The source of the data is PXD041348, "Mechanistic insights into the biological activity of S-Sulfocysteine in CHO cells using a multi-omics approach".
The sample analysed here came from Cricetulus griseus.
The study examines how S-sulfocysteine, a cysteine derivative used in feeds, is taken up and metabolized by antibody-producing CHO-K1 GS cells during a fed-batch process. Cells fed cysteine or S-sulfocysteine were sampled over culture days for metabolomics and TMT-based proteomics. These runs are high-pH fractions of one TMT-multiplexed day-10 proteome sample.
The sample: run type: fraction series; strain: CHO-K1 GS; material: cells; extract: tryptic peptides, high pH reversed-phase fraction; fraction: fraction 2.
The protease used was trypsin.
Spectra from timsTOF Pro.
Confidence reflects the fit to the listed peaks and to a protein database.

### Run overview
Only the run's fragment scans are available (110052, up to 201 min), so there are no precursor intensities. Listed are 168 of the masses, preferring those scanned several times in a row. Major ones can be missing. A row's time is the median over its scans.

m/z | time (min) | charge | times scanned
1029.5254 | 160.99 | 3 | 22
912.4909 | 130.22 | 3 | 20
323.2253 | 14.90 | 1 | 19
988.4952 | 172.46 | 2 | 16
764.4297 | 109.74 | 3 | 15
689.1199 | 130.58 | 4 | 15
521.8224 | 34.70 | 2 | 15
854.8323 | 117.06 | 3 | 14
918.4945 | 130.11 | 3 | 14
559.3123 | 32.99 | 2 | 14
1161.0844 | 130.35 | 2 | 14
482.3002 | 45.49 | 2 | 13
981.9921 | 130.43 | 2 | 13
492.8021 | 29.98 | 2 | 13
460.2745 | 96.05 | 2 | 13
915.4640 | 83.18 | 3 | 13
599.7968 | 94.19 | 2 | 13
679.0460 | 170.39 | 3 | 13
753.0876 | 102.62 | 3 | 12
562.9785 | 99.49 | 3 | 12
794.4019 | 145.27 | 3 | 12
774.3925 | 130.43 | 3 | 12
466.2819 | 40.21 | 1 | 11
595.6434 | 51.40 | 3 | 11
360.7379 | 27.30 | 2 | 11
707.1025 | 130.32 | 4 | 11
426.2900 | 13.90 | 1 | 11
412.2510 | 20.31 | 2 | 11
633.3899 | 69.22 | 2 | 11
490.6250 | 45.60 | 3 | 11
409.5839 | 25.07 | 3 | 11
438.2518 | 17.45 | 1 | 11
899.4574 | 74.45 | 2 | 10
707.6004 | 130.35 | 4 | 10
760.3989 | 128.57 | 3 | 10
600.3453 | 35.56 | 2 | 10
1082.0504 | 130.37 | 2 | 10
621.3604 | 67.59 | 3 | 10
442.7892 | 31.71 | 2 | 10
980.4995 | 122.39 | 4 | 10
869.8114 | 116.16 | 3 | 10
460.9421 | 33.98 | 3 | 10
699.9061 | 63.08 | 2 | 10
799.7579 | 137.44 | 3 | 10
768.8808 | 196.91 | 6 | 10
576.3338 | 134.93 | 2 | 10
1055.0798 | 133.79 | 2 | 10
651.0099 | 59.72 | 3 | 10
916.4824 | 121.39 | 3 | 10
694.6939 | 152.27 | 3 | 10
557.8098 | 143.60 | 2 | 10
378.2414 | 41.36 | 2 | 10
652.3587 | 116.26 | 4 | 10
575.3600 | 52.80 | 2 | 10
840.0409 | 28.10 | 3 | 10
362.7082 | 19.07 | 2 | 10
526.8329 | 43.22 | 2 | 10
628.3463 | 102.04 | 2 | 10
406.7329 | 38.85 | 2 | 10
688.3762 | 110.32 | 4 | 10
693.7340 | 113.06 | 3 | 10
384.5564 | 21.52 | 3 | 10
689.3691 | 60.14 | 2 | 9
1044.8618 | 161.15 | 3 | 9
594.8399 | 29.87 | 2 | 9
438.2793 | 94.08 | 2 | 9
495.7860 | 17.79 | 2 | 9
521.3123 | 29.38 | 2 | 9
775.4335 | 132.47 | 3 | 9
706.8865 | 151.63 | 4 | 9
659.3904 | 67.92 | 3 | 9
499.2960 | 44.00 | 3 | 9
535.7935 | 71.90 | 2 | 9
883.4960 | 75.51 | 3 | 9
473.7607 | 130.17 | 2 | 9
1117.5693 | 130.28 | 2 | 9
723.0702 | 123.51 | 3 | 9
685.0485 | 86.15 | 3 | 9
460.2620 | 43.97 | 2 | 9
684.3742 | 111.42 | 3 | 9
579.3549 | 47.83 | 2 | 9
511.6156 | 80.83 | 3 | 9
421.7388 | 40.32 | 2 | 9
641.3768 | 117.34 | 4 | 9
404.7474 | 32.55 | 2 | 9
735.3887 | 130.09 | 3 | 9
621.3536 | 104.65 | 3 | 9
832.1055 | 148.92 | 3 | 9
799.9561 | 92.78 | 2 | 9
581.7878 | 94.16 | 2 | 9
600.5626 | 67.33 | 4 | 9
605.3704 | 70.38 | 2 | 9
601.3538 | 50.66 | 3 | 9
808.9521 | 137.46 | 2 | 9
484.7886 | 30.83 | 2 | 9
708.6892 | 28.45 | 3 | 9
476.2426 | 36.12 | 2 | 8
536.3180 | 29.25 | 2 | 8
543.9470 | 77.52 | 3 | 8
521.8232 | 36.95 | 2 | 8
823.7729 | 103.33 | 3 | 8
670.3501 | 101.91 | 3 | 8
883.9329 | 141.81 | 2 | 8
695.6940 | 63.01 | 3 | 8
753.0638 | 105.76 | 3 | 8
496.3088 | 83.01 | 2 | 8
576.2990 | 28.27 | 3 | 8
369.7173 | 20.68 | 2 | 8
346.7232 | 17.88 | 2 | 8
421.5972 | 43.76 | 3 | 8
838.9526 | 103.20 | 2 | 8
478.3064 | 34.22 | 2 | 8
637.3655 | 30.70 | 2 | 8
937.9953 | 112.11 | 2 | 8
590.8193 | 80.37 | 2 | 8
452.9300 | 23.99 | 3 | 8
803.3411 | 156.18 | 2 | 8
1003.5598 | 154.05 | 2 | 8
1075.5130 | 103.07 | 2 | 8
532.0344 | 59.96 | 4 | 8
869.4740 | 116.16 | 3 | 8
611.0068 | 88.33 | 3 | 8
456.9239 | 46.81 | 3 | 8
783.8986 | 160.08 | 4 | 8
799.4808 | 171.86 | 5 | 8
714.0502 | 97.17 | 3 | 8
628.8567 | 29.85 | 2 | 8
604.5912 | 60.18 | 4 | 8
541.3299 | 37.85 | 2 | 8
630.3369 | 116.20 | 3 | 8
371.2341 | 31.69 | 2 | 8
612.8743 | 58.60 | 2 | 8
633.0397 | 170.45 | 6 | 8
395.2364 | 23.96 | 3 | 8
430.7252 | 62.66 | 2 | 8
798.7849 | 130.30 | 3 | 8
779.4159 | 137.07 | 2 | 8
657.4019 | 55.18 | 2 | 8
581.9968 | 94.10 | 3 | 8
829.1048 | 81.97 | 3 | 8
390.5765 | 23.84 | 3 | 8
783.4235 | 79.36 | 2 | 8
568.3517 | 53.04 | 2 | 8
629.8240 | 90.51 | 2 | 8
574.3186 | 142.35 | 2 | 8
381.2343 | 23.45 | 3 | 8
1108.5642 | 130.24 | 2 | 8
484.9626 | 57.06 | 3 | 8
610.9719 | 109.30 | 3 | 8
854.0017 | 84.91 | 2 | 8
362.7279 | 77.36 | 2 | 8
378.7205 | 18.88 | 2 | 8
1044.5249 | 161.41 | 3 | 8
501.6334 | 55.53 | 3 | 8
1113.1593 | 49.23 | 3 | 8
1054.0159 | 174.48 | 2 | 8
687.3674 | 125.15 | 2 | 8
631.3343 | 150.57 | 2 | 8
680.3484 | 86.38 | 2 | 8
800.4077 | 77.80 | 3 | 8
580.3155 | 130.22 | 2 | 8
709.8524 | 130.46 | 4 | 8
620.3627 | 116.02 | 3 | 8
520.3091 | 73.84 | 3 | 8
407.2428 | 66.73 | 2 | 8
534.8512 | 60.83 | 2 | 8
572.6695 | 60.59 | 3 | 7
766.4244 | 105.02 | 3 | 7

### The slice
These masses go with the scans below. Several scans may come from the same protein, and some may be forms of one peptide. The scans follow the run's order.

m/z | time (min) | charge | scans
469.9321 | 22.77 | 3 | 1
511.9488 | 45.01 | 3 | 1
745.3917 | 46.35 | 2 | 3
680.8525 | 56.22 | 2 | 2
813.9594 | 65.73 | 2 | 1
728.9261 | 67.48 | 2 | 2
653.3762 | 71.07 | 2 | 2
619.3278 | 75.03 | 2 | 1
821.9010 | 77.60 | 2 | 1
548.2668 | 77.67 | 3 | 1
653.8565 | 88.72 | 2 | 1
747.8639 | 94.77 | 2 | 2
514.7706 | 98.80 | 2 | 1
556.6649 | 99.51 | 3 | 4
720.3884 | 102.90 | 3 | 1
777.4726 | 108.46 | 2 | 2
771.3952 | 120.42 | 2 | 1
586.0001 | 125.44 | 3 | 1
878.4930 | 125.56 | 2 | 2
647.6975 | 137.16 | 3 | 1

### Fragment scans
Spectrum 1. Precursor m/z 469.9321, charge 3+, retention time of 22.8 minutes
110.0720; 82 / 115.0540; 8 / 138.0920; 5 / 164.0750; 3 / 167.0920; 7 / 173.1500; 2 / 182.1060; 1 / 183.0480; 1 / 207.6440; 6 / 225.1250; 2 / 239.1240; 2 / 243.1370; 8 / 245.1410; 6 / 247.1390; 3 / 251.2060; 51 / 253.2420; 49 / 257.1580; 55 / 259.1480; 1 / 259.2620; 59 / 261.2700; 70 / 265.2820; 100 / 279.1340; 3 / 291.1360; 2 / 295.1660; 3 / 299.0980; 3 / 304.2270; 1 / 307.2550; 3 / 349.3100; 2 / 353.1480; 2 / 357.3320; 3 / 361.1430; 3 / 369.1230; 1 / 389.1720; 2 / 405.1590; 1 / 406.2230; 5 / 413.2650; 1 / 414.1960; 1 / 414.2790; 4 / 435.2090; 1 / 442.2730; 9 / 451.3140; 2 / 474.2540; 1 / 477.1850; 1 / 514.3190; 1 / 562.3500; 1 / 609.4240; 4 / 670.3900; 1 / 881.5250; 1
Peak assignments: no assignments
ID: none found

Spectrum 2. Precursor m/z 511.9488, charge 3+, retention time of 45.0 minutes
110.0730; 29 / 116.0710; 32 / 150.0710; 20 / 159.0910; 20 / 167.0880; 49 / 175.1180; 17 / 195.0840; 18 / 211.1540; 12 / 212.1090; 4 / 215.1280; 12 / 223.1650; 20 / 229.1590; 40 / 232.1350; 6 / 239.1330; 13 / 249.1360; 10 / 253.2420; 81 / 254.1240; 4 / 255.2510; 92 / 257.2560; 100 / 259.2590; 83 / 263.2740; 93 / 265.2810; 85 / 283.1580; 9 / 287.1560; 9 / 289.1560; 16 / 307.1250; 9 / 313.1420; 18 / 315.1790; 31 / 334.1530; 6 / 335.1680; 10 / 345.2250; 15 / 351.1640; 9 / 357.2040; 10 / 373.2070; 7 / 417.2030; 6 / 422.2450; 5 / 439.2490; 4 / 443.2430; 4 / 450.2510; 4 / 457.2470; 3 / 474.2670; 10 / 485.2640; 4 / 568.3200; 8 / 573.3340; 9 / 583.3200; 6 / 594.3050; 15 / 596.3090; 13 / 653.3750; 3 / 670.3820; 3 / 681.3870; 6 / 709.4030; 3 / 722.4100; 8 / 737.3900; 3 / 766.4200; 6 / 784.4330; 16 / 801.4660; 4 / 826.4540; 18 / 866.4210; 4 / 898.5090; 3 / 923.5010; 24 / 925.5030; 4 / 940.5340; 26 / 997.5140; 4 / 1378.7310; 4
Peak assignments:
mz,ion
175.1180,y(1) +R
345.2250,y(3) +LG
474.2670,y(4) +E
573.3340,y(5) +V
422.2450,y(7) 2+ +NR
940.5340,y(8) +P
594.3050,b(3) +[+304.2071]-SSD
457.2470,y(4)-NH3
826.4540,y(7)-NH3
923.5010,y(8)-NH3
ID: [+304.2071]-SSDPNRVELGR (0.90)
Source protein: Vacuolar protein sorting-associated protein 18 homolog (Vps18, G3ICK2)

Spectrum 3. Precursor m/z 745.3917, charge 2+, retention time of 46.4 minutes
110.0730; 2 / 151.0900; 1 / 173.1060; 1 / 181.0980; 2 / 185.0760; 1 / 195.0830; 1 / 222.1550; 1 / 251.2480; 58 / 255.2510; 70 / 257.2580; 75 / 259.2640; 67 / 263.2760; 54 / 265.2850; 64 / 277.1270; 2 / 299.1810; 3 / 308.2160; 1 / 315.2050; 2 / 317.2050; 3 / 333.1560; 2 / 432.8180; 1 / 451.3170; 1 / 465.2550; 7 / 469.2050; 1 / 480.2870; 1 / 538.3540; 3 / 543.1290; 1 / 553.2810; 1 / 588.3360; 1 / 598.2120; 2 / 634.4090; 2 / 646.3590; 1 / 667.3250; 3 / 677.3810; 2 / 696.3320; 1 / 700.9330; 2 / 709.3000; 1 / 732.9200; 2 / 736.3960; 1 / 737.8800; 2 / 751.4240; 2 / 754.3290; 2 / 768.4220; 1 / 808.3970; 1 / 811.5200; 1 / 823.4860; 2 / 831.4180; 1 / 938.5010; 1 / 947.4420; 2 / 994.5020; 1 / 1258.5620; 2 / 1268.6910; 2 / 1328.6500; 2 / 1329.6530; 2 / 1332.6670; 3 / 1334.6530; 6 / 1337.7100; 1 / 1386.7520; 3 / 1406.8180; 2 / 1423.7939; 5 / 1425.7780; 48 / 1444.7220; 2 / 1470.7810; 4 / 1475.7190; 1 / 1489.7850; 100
Peak assignments:
mz,ion
451.3170,y(1) +K[+304.2071]
538.3540,y(2) +S
823.4860,y(5) +STP
938.5010,y(6) +D
754.3290,b(4)
736.3960,precursor-H2O 2+
ID: [+304.2071]-C[+57.0215]SDSTPSK[+304.2071] (0.90)
Source protein: Centromere protein M (Cenpm, G3IBR2)

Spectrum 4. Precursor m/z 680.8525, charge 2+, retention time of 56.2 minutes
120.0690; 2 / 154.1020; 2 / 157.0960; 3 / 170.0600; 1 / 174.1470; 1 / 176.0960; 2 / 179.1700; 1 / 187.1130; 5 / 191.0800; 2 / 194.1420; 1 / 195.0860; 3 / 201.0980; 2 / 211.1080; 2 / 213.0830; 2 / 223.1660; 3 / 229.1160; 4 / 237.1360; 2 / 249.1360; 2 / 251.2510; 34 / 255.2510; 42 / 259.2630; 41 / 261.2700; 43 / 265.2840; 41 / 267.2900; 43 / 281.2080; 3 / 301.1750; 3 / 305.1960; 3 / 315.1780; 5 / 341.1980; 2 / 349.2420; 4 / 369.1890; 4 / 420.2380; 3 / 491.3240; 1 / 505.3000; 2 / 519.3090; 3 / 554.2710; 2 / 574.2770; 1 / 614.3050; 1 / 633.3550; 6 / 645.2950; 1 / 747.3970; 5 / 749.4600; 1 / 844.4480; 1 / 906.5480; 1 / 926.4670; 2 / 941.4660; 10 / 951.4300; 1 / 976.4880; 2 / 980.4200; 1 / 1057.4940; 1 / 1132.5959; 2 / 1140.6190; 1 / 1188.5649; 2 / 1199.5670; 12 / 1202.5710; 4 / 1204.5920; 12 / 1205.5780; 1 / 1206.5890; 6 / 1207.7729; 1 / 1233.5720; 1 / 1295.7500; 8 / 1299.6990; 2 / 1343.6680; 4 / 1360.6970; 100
Peak assignments:
mz,ion
614.3050,y(5)
941.4660,y(8) +VNN
420.2380,b(1) +[+304.2071]-D
519.3090,b(2) +V
633.3550,b(3) +N
747.3970,b(4) +N
844.4480,b(5) +P
369.1890,y(3)-NH3
491.3240,a(2)
1360.6970,precursor
ID: [+304.2071]-DVNNPMPNR (0.90)
Source protein: Polypeptide N-acetylgalactosaminyltransferase (Galnt7, A0A8C2LPC3)

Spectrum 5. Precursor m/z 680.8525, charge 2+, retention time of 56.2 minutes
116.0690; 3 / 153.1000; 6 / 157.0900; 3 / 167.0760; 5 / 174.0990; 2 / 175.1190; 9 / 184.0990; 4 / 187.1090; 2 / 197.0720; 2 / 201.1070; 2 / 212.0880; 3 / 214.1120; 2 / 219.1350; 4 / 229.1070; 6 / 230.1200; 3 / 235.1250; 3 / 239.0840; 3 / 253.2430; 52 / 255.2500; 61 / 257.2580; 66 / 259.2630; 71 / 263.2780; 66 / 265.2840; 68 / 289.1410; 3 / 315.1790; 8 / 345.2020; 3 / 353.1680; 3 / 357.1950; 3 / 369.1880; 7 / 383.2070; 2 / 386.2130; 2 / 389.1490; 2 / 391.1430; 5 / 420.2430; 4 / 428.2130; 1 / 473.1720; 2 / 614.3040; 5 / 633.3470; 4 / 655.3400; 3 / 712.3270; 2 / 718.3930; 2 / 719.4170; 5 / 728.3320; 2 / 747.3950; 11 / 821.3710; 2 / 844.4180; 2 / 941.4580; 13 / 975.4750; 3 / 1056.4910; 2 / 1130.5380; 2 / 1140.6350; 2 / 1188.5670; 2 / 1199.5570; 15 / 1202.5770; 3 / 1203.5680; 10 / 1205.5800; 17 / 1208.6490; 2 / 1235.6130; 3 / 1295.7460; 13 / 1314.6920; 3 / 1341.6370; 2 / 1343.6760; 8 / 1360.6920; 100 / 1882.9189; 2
Same precursor as scan 4 and at about the same time. Shared peaks include scan 4's b(1), b(3), b(4), y(5) and y(8).
Peak assignments:
mz,ion
175.1190,y(1) +R
386.2130,y(3) +PN
614.3040,y(5) +PM
941.4580,y(8) +VNN
420.2430,b(1) +[+304.2071]-D
633.3470,b(3) +VN
747.3950,b(4) +N
975.4750,b(6) +PM
369.1880,y(3)-NH3
1360.6920,precursor
ID: [+304.2071]-DVNNPMPNR (0.90)
Source protein: Polypeptide N-acetylgalactosaminyltransferase (Galnt7, A0A8C2LPC3)

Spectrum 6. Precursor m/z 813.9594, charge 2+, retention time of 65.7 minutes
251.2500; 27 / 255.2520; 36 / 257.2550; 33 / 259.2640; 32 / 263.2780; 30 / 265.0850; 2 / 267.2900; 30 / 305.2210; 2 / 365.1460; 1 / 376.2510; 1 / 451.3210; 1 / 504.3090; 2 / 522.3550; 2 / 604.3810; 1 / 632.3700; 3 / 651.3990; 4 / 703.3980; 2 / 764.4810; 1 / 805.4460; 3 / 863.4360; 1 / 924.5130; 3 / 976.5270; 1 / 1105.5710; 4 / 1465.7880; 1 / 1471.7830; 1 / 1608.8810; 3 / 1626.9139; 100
Peak assignments:
mz,ion
451.3210,y(1) +K[+304.2071]
522.3550,y(2) +A
651.3990,y(3) +E
764.4810,y(4) +I
924.5130,y(5) +C[+57.0215]
376.2510,b(1) +[+304.2071]-A
504.3090,b(2) +Q
632.3700,b(3) +Q
703.3980,b(4) +A
863.4360,b(5) +C[+57.0215]
976.5270,b(6) +I
1105.5710,b(7) +E
604.3810,a(3)
805.4460,precursor-NH3 2+
1626.9139,precursor
ID: [+304.2071]-AQQAC[+57.0215]IEAK[+304.2071] (0.90)
Source protein: E3 ubiquitin-protein ligase CHIP (A0A8C2MRQ3)

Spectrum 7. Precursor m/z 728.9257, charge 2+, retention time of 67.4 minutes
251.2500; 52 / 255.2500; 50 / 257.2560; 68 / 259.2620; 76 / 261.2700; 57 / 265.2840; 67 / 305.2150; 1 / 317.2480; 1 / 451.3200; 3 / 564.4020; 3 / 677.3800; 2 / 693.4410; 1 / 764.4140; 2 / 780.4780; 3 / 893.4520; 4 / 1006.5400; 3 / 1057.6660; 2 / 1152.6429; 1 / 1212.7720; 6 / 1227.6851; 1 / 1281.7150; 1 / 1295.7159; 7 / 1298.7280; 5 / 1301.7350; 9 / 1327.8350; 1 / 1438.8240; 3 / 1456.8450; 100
Peak assignments:
mz,ion
451.3200,y(1) +K[+304.2071]
564.4020,y(2) +L
693.4410,y(3) +E
780.4780,y(4) +S
1212.7720,y(5) +K[+304.2071]
677.3800,b(3) +[+42.0106]-SDK[+304.2071]
764.4140,b(4) +S
893.4520,b(5) +E
1006.5400,b(6) +L
1456.8450,precursor
305.2150,cleaved tag
ID: [+42.0106]-SDK[+304.2071]SELK[+304.2071] (0.90)
Source protein: Cytoplasmic dynein 1 intermediate chain 2 (Dync1i2, A0A8C2LAW3)

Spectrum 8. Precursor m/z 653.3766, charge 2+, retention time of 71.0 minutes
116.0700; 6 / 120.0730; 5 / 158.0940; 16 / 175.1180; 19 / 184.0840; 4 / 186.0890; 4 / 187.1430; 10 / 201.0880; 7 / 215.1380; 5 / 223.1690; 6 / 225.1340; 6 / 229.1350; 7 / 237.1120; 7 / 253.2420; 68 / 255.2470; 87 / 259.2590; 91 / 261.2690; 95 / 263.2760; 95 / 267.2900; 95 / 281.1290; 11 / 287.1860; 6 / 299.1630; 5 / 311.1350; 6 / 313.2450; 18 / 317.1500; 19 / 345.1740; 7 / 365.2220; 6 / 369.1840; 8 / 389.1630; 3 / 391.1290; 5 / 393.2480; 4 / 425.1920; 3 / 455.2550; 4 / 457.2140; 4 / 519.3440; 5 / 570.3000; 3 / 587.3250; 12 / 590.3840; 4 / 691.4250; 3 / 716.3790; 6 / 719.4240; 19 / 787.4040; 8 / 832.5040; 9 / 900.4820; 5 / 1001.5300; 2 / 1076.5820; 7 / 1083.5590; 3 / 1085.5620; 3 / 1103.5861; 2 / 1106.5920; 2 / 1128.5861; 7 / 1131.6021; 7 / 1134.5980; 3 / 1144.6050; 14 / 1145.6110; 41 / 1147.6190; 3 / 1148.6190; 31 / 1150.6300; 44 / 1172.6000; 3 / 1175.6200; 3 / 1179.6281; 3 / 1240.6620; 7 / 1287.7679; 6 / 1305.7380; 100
Peak assignments:
mz,ion
175.1180,y(1) +R
587.3250,y(5)
716.3790,y(6) +E
787.4040,y(7) +A
900.4820,y(8) +L
519.3440,b(2) +[+304.2071]-TL
590.3840,b(3) +A
719.4240,b(4) +E
832.5040,b(5) +I
158.0940,y(1)-NH3
457.2140,y(4)-NH3
570.3000,y(5)-NH3
691.4250,a(4)
1305.7380,precursor
ID: [+304.2071]-TLAEINANR (0.90)
Source protein: Cytoplasmic dynein 1 intermediate chain 2 (Dync1i2, A0A8C2LAW3)

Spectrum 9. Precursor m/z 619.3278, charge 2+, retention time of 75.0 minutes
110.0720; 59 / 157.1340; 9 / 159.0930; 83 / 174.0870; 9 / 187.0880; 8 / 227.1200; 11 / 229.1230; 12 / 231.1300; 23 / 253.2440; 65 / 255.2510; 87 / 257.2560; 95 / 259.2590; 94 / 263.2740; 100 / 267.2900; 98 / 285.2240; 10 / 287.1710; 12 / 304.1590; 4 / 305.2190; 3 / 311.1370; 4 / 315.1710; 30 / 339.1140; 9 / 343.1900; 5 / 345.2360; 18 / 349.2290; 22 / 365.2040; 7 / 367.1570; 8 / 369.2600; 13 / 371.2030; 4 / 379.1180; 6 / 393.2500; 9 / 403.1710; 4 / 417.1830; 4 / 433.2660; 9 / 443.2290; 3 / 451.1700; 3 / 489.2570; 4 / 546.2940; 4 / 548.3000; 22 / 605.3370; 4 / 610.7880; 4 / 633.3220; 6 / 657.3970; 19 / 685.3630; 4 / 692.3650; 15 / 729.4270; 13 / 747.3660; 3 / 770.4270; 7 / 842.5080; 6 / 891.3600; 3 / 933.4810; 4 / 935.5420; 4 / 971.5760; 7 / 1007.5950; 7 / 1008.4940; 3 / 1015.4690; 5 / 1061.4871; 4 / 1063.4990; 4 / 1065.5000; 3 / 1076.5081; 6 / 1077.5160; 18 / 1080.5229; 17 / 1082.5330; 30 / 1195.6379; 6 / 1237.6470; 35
Peak assignments:
mz,ion
304.1590,y(2) +ER
546.2940,y(4) +IE
633.3220,y(5) +S
747.3660,y(6) +N
605.3370,b(2) +[+304.2071]-WN
692.3650,b(3) +S
1237.6470,precursor
159.0930,imm. W
ID: [+304.2071]-WNSIEER (0.90)
Source protein: E3 ubiquitin-protein ligase CHIP (A0A8C2MRQ3)

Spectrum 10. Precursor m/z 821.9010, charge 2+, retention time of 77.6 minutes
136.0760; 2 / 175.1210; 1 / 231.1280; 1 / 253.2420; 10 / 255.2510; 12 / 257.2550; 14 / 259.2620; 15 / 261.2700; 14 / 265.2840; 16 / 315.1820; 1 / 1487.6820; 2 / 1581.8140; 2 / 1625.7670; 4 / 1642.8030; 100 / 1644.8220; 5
Peak assignments:
mz,ion
175.1210,y(1) +R
1642.8030,precursor
136.0760,imm. Y
ID: [+304.2071]-NYC[+57.0215]QEQLMPR (0.60)
Source protein: Glutaryl-CoA dehydrogenase, mitochondrial (A0A8C2M4Z8), if the peptide is right

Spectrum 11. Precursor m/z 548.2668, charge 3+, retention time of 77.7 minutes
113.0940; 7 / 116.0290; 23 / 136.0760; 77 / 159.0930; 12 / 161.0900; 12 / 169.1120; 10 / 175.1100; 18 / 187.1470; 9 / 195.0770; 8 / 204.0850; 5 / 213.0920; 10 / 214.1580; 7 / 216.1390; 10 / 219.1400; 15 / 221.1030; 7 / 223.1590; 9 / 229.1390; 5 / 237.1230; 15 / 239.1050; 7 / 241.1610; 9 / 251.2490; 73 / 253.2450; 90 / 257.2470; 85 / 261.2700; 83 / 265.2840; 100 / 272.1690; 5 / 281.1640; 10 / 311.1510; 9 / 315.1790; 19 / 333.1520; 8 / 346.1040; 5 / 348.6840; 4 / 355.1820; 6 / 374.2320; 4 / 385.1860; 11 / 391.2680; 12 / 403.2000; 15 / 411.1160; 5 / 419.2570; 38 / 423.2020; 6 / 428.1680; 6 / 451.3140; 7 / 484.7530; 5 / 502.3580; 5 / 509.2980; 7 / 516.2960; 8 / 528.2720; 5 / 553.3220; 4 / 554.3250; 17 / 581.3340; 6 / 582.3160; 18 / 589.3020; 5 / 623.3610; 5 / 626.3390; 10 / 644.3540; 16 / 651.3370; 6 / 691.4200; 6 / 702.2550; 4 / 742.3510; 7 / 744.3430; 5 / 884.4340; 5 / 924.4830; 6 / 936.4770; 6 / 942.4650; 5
Peak assignments:
mz,ion
272.1690,y(2) +PR
516.2960,y(4) +LM
644.3540,y(5) +Q
419.2570,b(1) +[+304.2071]-N
582.3160,b(2) +Y
742.3510,b(3) +C[+57.0215]
884.4340,y(7)-NH3
554.3250,a(2)
136.0760,imm. Y
ID: [+304.2071]-NYC[+57.0215]QEQLMPR (0.90)
Source protein: Glutaryl-CoA dehydrogenase, mitochondrial (A0A8C2M4Z8)

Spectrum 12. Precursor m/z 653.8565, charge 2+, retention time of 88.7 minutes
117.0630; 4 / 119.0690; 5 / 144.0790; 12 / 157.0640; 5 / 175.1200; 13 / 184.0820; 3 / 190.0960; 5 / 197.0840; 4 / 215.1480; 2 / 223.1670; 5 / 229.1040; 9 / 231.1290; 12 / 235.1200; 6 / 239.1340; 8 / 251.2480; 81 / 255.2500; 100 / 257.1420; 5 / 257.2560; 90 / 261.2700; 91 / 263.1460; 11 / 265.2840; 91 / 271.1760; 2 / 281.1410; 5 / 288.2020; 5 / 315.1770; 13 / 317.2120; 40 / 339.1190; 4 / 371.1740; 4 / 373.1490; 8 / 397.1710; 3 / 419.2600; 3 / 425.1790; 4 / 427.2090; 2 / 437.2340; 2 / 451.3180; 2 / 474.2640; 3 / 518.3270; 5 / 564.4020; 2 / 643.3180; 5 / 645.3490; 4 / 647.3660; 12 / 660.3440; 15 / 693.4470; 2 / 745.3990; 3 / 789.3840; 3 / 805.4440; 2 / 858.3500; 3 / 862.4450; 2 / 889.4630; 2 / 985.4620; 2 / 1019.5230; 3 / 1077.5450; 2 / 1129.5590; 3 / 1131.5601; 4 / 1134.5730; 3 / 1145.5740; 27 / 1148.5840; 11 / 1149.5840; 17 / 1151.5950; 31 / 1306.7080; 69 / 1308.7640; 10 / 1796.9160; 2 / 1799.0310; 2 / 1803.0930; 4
Peak assignments:
mz,ion
175.1200,y(1) +R
288.2020,y(2) +I
474.2640,y(4) +GE
660.3440,y(5) +W
789.3840,y(6) +E
419.2600,b(1) +[+304.2071]-N
518.3270,b(2) +V
647.3660,b(3) +E
1019.5230,b(6) +WGE
271.1760,y(2)-NH3
643.3180,y(5)-NH3
645.3490,precursor-NH3 2+
1306.7080,precursor
ID: [+304.2071]-NVEWGEIR (0.90)
Source protein: Polypeptide N-acetylgalactosaminyltransferase (Galnt7, A0A8C2LPC3)

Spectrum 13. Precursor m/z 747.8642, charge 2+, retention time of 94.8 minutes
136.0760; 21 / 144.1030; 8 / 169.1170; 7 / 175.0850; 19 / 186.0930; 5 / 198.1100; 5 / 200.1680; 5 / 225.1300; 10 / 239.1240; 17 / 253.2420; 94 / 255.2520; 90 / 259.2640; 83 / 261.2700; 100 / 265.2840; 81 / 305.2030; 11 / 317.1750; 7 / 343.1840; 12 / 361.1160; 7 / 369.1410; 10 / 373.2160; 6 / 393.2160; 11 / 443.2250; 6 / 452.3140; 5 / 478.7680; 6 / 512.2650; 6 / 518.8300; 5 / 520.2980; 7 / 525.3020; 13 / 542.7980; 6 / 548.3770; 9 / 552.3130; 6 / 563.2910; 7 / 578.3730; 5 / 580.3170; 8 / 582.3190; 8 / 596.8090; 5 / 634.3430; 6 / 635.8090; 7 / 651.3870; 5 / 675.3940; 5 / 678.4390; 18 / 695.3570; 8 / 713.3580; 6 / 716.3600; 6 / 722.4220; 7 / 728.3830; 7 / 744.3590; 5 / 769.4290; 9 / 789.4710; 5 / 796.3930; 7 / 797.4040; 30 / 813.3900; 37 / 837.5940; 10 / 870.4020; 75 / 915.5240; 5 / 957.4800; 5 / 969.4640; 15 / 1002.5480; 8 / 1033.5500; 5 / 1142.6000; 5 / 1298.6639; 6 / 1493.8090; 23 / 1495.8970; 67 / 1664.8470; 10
Peak assignments:
mz,ion
525.3020,b(2) +[+304.2071]-GY
582.3190,b(3) +G
813.3900,b(5) +C[+57.0215]A
870.4020,b(6) +G
969.4640,b(7) +V
136.0760,imm. Y
ID: [+304.2071]-GYGC[+57.0215]AGVSSVAY (0.35)
Source protein: Glutaryl-CoA dehydrogenase, mitochondrial (A0A8C2M4Z8), if the peptide is right

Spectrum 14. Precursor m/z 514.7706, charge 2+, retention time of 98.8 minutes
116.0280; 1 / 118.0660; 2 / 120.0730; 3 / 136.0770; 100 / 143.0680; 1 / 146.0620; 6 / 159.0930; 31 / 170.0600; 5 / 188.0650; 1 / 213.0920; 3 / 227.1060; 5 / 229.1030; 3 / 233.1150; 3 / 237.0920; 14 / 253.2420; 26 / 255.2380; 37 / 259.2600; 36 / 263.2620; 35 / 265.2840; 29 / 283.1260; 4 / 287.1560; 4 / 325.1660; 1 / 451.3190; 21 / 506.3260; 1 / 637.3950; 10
Peak assignments: no assignments
ID: no confident match

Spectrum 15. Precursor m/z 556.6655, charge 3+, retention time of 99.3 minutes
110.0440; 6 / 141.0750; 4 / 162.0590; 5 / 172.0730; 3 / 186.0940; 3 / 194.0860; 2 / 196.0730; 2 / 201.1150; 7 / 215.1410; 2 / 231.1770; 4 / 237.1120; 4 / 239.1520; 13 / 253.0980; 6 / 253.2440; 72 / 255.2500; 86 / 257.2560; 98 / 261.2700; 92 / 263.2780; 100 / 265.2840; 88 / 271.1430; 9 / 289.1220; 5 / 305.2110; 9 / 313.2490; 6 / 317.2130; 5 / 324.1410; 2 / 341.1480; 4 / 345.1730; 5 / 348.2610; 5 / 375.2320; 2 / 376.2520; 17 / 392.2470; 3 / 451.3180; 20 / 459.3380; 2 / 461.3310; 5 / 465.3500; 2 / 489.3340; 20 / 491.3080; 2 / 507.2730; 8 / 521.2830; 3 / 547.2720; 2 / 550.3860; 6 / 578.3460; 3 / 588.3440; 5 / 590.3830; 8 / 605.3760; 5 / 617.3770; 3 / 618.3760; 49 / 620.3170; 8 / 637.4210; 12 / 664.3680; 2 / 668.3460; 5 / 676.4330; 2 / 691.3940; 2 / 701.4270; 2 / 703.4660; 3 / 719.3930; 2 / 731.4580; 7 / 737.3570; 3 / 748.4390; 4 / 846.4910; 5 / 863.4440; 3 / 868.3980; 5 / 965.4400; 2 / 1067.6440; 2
Peak assignments:
mz,ion
451.3180,y(1) +K[+304.2071]
550.3860,y(2) +V
637.4210,y(3) +S
376.2520,b(1) +[+304.2071]-A
489.3340,b(2) +L
618.3760,b(3) +E
731.4580,b(4) +L
846.4910,b(5) +D
590.3830,a(3)
703.4660,a(4)
305.2110,cleaved tag
ID: [+304.2071]-ALELDGQSVK[+304.2071] (0.99)
Source protein: E3 ubiquitin-protein ligase CHIP (A0A8C2MRQ3)

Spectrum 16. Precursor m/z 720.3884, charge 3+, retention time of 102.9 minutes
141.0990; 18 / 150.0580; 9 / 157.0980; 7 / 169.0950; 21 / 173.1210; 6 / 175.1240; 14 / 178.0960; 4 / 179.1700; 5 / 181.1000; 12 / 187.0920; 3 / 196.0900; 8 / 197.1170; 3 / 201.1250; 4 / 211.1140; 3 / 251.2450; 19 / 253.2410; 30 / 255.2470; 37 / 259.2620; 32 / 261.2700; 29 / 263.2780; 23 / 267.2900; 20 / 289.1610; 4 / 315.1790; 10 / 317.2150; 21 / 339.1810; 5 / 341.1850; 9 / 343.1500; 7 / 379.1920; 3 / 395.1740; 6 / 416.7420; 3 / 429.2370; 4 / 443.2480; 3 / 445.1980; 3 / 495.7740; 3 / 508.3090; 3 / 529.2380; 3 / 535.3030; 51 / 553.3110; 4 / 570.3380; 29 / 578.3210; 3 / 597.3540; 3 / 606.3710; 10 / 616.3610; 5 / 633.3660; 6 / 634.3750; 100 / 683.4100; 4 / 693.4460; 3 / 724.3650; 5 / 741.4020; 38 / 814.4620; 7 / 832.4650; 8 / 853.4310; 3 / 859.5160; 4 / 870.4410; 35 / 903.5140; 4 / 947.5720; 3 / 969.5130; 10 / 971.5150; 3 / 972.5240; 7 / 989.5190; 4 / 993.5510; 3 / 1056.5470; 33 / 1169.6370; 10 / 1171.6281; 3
Peak assignments:
mz,ion
289.1610,y(2) +NR
570.3380,y(5) +PAL
741.4020,y(7) +GN
870.4410,y(8) +E
969.5130,y(9) +V
1056.5470,y(10) +S
1169.6370,y(11) +I
535.3030,b(2) +[+304.2071]-TE
634.3750,b(3) +V
903.5140,b(6) +PTA
553.3110,y(5)-NH3
616.3610,b(3)-H2O
814.4620,b(5)-H2O
201.1250,int(SI)
429.2370,int(ISVE)
ID: [+304.2071]-TEVPTASISVEGNPALNR (0.99)
Source protein: Cytoplasmic dynein 1 intermediate chain 2 (Dync1i2, A0A8C2LAW3)

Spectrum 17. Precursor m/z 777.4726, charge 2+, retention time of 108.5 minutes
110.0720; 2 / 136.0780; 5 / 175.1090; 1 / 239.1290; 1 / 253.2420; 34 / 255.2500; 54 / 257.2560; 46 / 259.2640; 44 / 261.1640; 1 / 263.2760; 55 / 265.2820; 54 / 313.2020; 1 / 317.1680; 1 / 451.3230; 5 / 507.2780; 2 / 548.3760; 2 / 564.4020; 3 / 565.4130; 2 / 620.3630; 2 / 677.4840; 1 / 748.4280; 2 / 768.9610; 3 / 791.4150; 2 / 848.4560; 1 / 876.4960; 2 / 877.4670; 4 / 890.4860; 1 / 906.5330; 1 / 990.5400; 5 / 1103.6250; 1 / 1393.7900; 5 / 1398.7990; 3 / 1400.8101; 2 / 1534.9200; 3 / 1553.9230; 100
Peak assignments:
mz,ion
451.3230,y(1) +K[+304.2071]
564.4020,y(2) +I
677.4840,y(3) +I
507.2780,b(2) +[+304.2071]-SD
620.3630,b(3) +L
748.4280,b(4) +Q
877.4670,b(5) +E
990.5400,b(6) +I
1103.6250,b(7) +I
768.9610,precursor-NH3 2+
ID: [+304.2071]-SDLQEIIK[+304.2071] (0.80)
Source protein: Serine/threonine-protein kinase 3 (Stk3, A0A9J7GJE4), if the peptide is right

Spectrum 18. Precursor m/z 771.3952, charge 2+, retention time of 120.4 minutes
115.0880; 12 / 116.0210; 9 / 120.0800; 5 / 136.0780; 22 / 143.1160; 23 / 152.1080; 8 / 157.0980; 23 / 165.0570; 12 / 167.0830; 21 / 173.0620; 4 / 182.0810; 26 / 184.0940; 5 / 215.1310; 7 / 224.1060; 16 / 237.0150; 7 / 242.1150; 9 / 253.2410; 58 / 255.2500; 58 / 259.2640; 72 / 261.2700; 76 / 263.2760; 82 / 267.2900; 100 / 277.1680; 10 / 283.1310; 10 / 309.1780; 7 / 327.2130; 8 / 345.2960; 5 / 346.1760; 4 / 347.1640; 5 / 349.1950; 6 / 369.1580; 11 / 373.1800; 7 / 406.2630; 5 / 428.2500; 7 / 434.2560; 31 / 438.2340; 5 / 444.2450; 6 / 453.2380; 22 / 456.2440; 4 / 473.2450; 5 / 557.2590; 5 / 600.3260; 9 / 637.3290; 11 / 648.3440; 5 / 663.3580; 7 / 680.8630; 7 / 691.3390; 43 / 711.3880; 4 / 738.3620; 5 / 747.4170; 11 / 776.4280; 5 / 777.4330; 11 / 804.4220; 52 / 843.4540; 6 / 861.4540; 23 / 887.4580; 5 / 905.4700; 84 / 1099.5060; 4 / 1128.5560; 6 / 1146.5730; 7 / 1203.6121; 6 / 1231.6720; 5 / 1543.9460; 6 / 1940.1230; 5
Peak assignments:
mz,ion
182.0810,y(1) +Y
283.1310,y(2) +T
453.2380,y(4) +GI
738.3620,y(7) +TPS
434.2560,b(1) +[+304.2071]-E
691.3390,b(3) +PC[+57.0215]
804.4220,b(4) +I
905.4700,b(5) +T
1146.5730,b(8) +PSG
887.4580,b(5)-H2O
1128.5560,b(8)-H2O
406.2630,a(1)
776.4280,a(4)
242.1150,int(PSG)
456.2440,int(PSGIT)
136.0780,imm. Y
ID: [+304.2071]-EPC[+57.0215]ITPSGITY (0.99)
Source protein: E3 ubiquitin-protein ligase CHIP (A0A8C2MRQ3)

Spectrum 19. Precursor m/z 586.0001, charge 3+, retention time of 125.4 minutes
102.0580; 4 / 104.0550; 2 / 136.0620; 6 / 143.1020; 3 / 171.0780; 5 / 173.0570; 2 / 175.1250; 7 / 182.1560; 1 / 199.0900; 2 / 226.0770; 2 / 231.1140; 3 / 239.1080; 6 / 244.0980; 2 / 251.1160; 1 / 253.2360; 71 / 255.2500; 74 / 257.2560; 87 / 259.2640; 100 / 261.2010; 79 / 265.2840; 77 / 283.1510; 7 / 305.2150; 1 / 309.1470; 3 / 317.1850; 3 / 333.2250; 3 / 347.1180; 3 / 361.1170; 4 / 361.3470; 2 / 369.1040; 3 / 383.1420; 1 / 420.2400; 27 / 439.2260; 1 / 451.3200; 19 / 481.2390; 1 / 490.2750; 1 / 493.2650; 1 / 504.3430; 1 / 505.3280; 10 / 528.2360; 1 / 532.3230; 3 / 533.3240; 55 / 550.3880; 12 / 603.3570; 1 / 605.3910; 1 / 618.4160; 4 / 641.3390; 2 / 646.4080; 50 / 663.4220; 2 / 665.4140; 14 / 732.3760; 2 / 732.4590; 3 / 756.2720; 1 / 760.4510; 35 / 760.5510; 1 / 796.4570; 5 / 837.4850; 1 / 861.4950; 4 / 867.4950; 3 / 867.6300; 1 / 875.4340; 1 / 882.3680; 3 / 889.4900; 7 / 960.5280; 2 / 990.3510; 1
Peak assignments:
mz,ion
451.3200,y(1) +K[+304.2071]
550.3880,y(2) +V
665.4140,y(3) +D
796.4570,y(4) +M
867.4950,y(5) +A
420.2400,b(1) +[+304.2071]-D
533.3240,b(2) +L
646.4080,b(3) +I
760.4510,b(4) +N
889.4900,b(5) +E
960.5280,b(6) +A
505.3280,a(2)
618.4160,a(3)
732.4590,a(4)
861.4950,a(5)
305.2150,cleaved tag
ID: [+304.2071]-DLINEAMDVK[+304.2071] (0.99)
Source protein: a variant or close relative of Serine/threonine-protein kinase 3 (Stk3, A0A9J7GJE4)

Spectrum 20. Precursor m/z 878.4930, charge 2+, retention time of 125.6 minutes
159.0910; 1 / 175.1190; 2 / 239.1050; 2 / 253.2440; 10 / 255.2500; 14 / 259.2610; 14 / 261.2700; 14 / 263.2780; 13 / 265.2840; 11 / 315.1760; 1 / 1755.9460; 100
Peak assignments: no assignments
ID: [+304.2071]-DLINEAMDVK[+304.2071] (0.60)
Source protein: a variant or close relative of Serine/threonine-protein kinase 3 (Stk3, A0A9J7GJE4), if the peptide is right

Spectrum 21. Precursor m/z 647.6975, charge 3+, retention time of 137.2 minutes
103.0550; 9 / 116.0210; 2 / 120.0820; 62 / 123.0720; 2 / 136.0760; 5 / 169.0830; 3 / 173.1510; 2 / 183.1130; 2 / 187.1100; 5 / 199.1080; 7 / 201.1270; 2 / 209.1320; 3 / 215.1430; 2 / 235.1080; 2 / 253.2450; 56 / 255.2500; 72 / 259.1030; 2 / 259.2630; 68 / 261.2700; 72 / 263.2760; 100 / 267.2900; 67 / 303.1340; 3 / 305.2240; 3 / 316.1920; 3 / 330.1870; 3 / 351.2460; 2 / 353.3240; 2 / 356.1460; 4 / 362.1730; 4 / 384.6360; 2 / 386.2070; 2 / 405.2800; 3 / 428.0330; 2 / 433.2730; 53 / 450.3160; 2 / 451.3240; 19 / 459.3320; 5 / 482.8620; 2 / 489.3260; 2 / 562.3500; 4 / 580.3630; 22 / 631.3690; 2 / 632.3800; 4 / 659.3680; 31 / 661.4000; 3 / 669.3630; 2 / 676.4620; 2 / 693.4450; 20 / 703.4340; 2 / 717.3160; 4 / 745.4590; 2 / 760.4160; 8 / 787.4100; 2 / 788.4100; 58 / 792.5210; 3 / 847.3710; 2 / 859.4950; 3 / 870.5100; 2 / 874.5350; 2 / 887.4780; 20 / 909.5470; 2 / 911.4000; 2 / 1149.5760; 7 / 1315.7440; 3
Peak assignments:
mz,ion
451.3240,y(1) +K[+304.2071]
580.3630,y(2) +E
693.4450,y(3) +L
792.5210,y(4) +V
433.2730,b(1) +[+304.2071]-Q
659.3680,b(3) +PE
788.4100,b(4) +E
887.4780,b(5) +V
1149.5760,b(7) +FD
562.3500,y(2)-H2O
405.2800,a(1)
631.3690,a(3)
760.4160,a(4)
356.1460,int(PEE)
362.1730,int(VFD)
120.0820,imm. F
ID: [+304.2071]-QPEEVFDVLEK[+304.2071] (0.99)
Source protein: Serine/threonine-protein kinase 3 (Stk3, A0A9J7GJE4)

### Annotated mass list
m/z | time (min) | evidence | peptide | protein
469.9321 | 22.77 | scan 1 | unknown | -
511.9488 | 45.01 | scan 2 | [+304.2071]-SSDPNRVELGR | Vps18
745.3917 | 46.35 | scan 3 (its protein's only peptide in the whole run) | [+304.2071]-C[+57.0215]SDSTPSK[+304.2071] | Cenpm (rests on one peptide)
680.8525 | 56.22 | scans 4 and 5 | [+304.2071]-DVNNPMPNR | Galnt7
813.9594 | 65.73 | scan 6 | [+304.2071]-AQQAC[+57.0215]IEAK[+304.2071] | E3 ubiquitin-protein ligase CHIP (A0A8C2MRQ3)
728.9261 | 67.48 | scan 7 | [+42.0106]-SDK[+304.2071]SELK[+304.2071] | Dync1i2
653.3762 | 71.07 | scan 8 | [+304.2071]-TLAEINANR | Dync1i2
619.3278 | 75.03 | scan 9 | [+304.2071]-WNSIEER | E3 ubiquitin-protein ligase CHIP (A0A8C2MRQ3)
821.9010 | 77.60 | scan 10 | [+304.2071]-NYC[+57.0215]QEQLMPR (uncertain) | Glutaryl-CoA dehydrogenase, mitochondrial (A0A8C2M4Z8), if the peptide is right
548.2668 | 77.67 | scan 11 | [+304.2071]-NYC[+57.0215]QEQLMPR | Glutaryl-CoA dehydrogenase, mitochondrial (A0A8C2M4Z8)
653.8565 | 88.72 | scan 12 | [+304.2071]-NVEWGEIR | Galnt7
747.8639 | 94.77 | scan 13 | [+304.2071]-GYGC[+57.0215]AGVSSVAY (only a guess) | Glutaryl-CoA dehydrogenase, mitochondrial (A0A8C2M4Z8), if the peptide is right
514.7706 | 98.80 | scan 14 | unknown | -
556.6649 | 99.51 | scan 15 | [+304.2071]-ALELDGQSVK[+304.2071] | E3 ubiquitin-protein ligase CHIP (A0A8C2MRQ3)
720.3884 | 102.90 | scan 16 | [+304.2071]-TEVPTASISVEGNPALNR | Dync1i2
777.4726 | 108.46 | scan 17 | [+304.2071]-SDLQEIIK[+304.2071] (uncertain) | Stk3, if the peptide is right
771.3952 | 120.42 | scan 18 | [+304.2071]-EPC[+57.0215]ITPSGITY | E3 ubiquitin-protein ligase CHIP (A0A8C2MRQ3)
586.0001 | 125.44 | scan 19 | [+304.2071]-DLINEAMDVK[+304.2071] | a variant or close relative of Stk3
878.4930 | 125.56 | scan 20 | [+304.2071]-DLINEAMDVK[+304.2071] (uncertain) | a variant or close relative of Stk3, if the peptide is right
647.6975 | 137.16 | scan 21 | [+304.2071]-QPEEVFDVLEK[+304.2071] | Stk3

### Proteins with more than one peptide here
- Scans 4, 5 and 12: 2 peptides of Polypeptide N-acetylgalactosaminyltransferase (Galnt7, A0A8C2LPC3). These scans cover residues 46-54 and 531-538 of its 657 residues.
- Scans 6, 9, 15 and 18: 4 peptides of E3 ubiquitin-protein ligase CHIP (A0A8C2MRQ3). These scans cover residues 86-95, 147-153, 195-203 and 242-252 of its 303 residues.
- Scans 7, 8 and 16: 3 peptides of Cytoplasmic dynein 1 intermediate chain 2 (Dync1i2, A0A8C2LAW3). These scans cover residues 2-8, 558-575 and 617-625 of its 638 residues.
- Scans 19 and 21: 2 peptides of Serine/threonine-protein kinase 3 (Stk3, A0A9J7GJE4) or of its close relatives. Scans 17 and 20 may belong here too.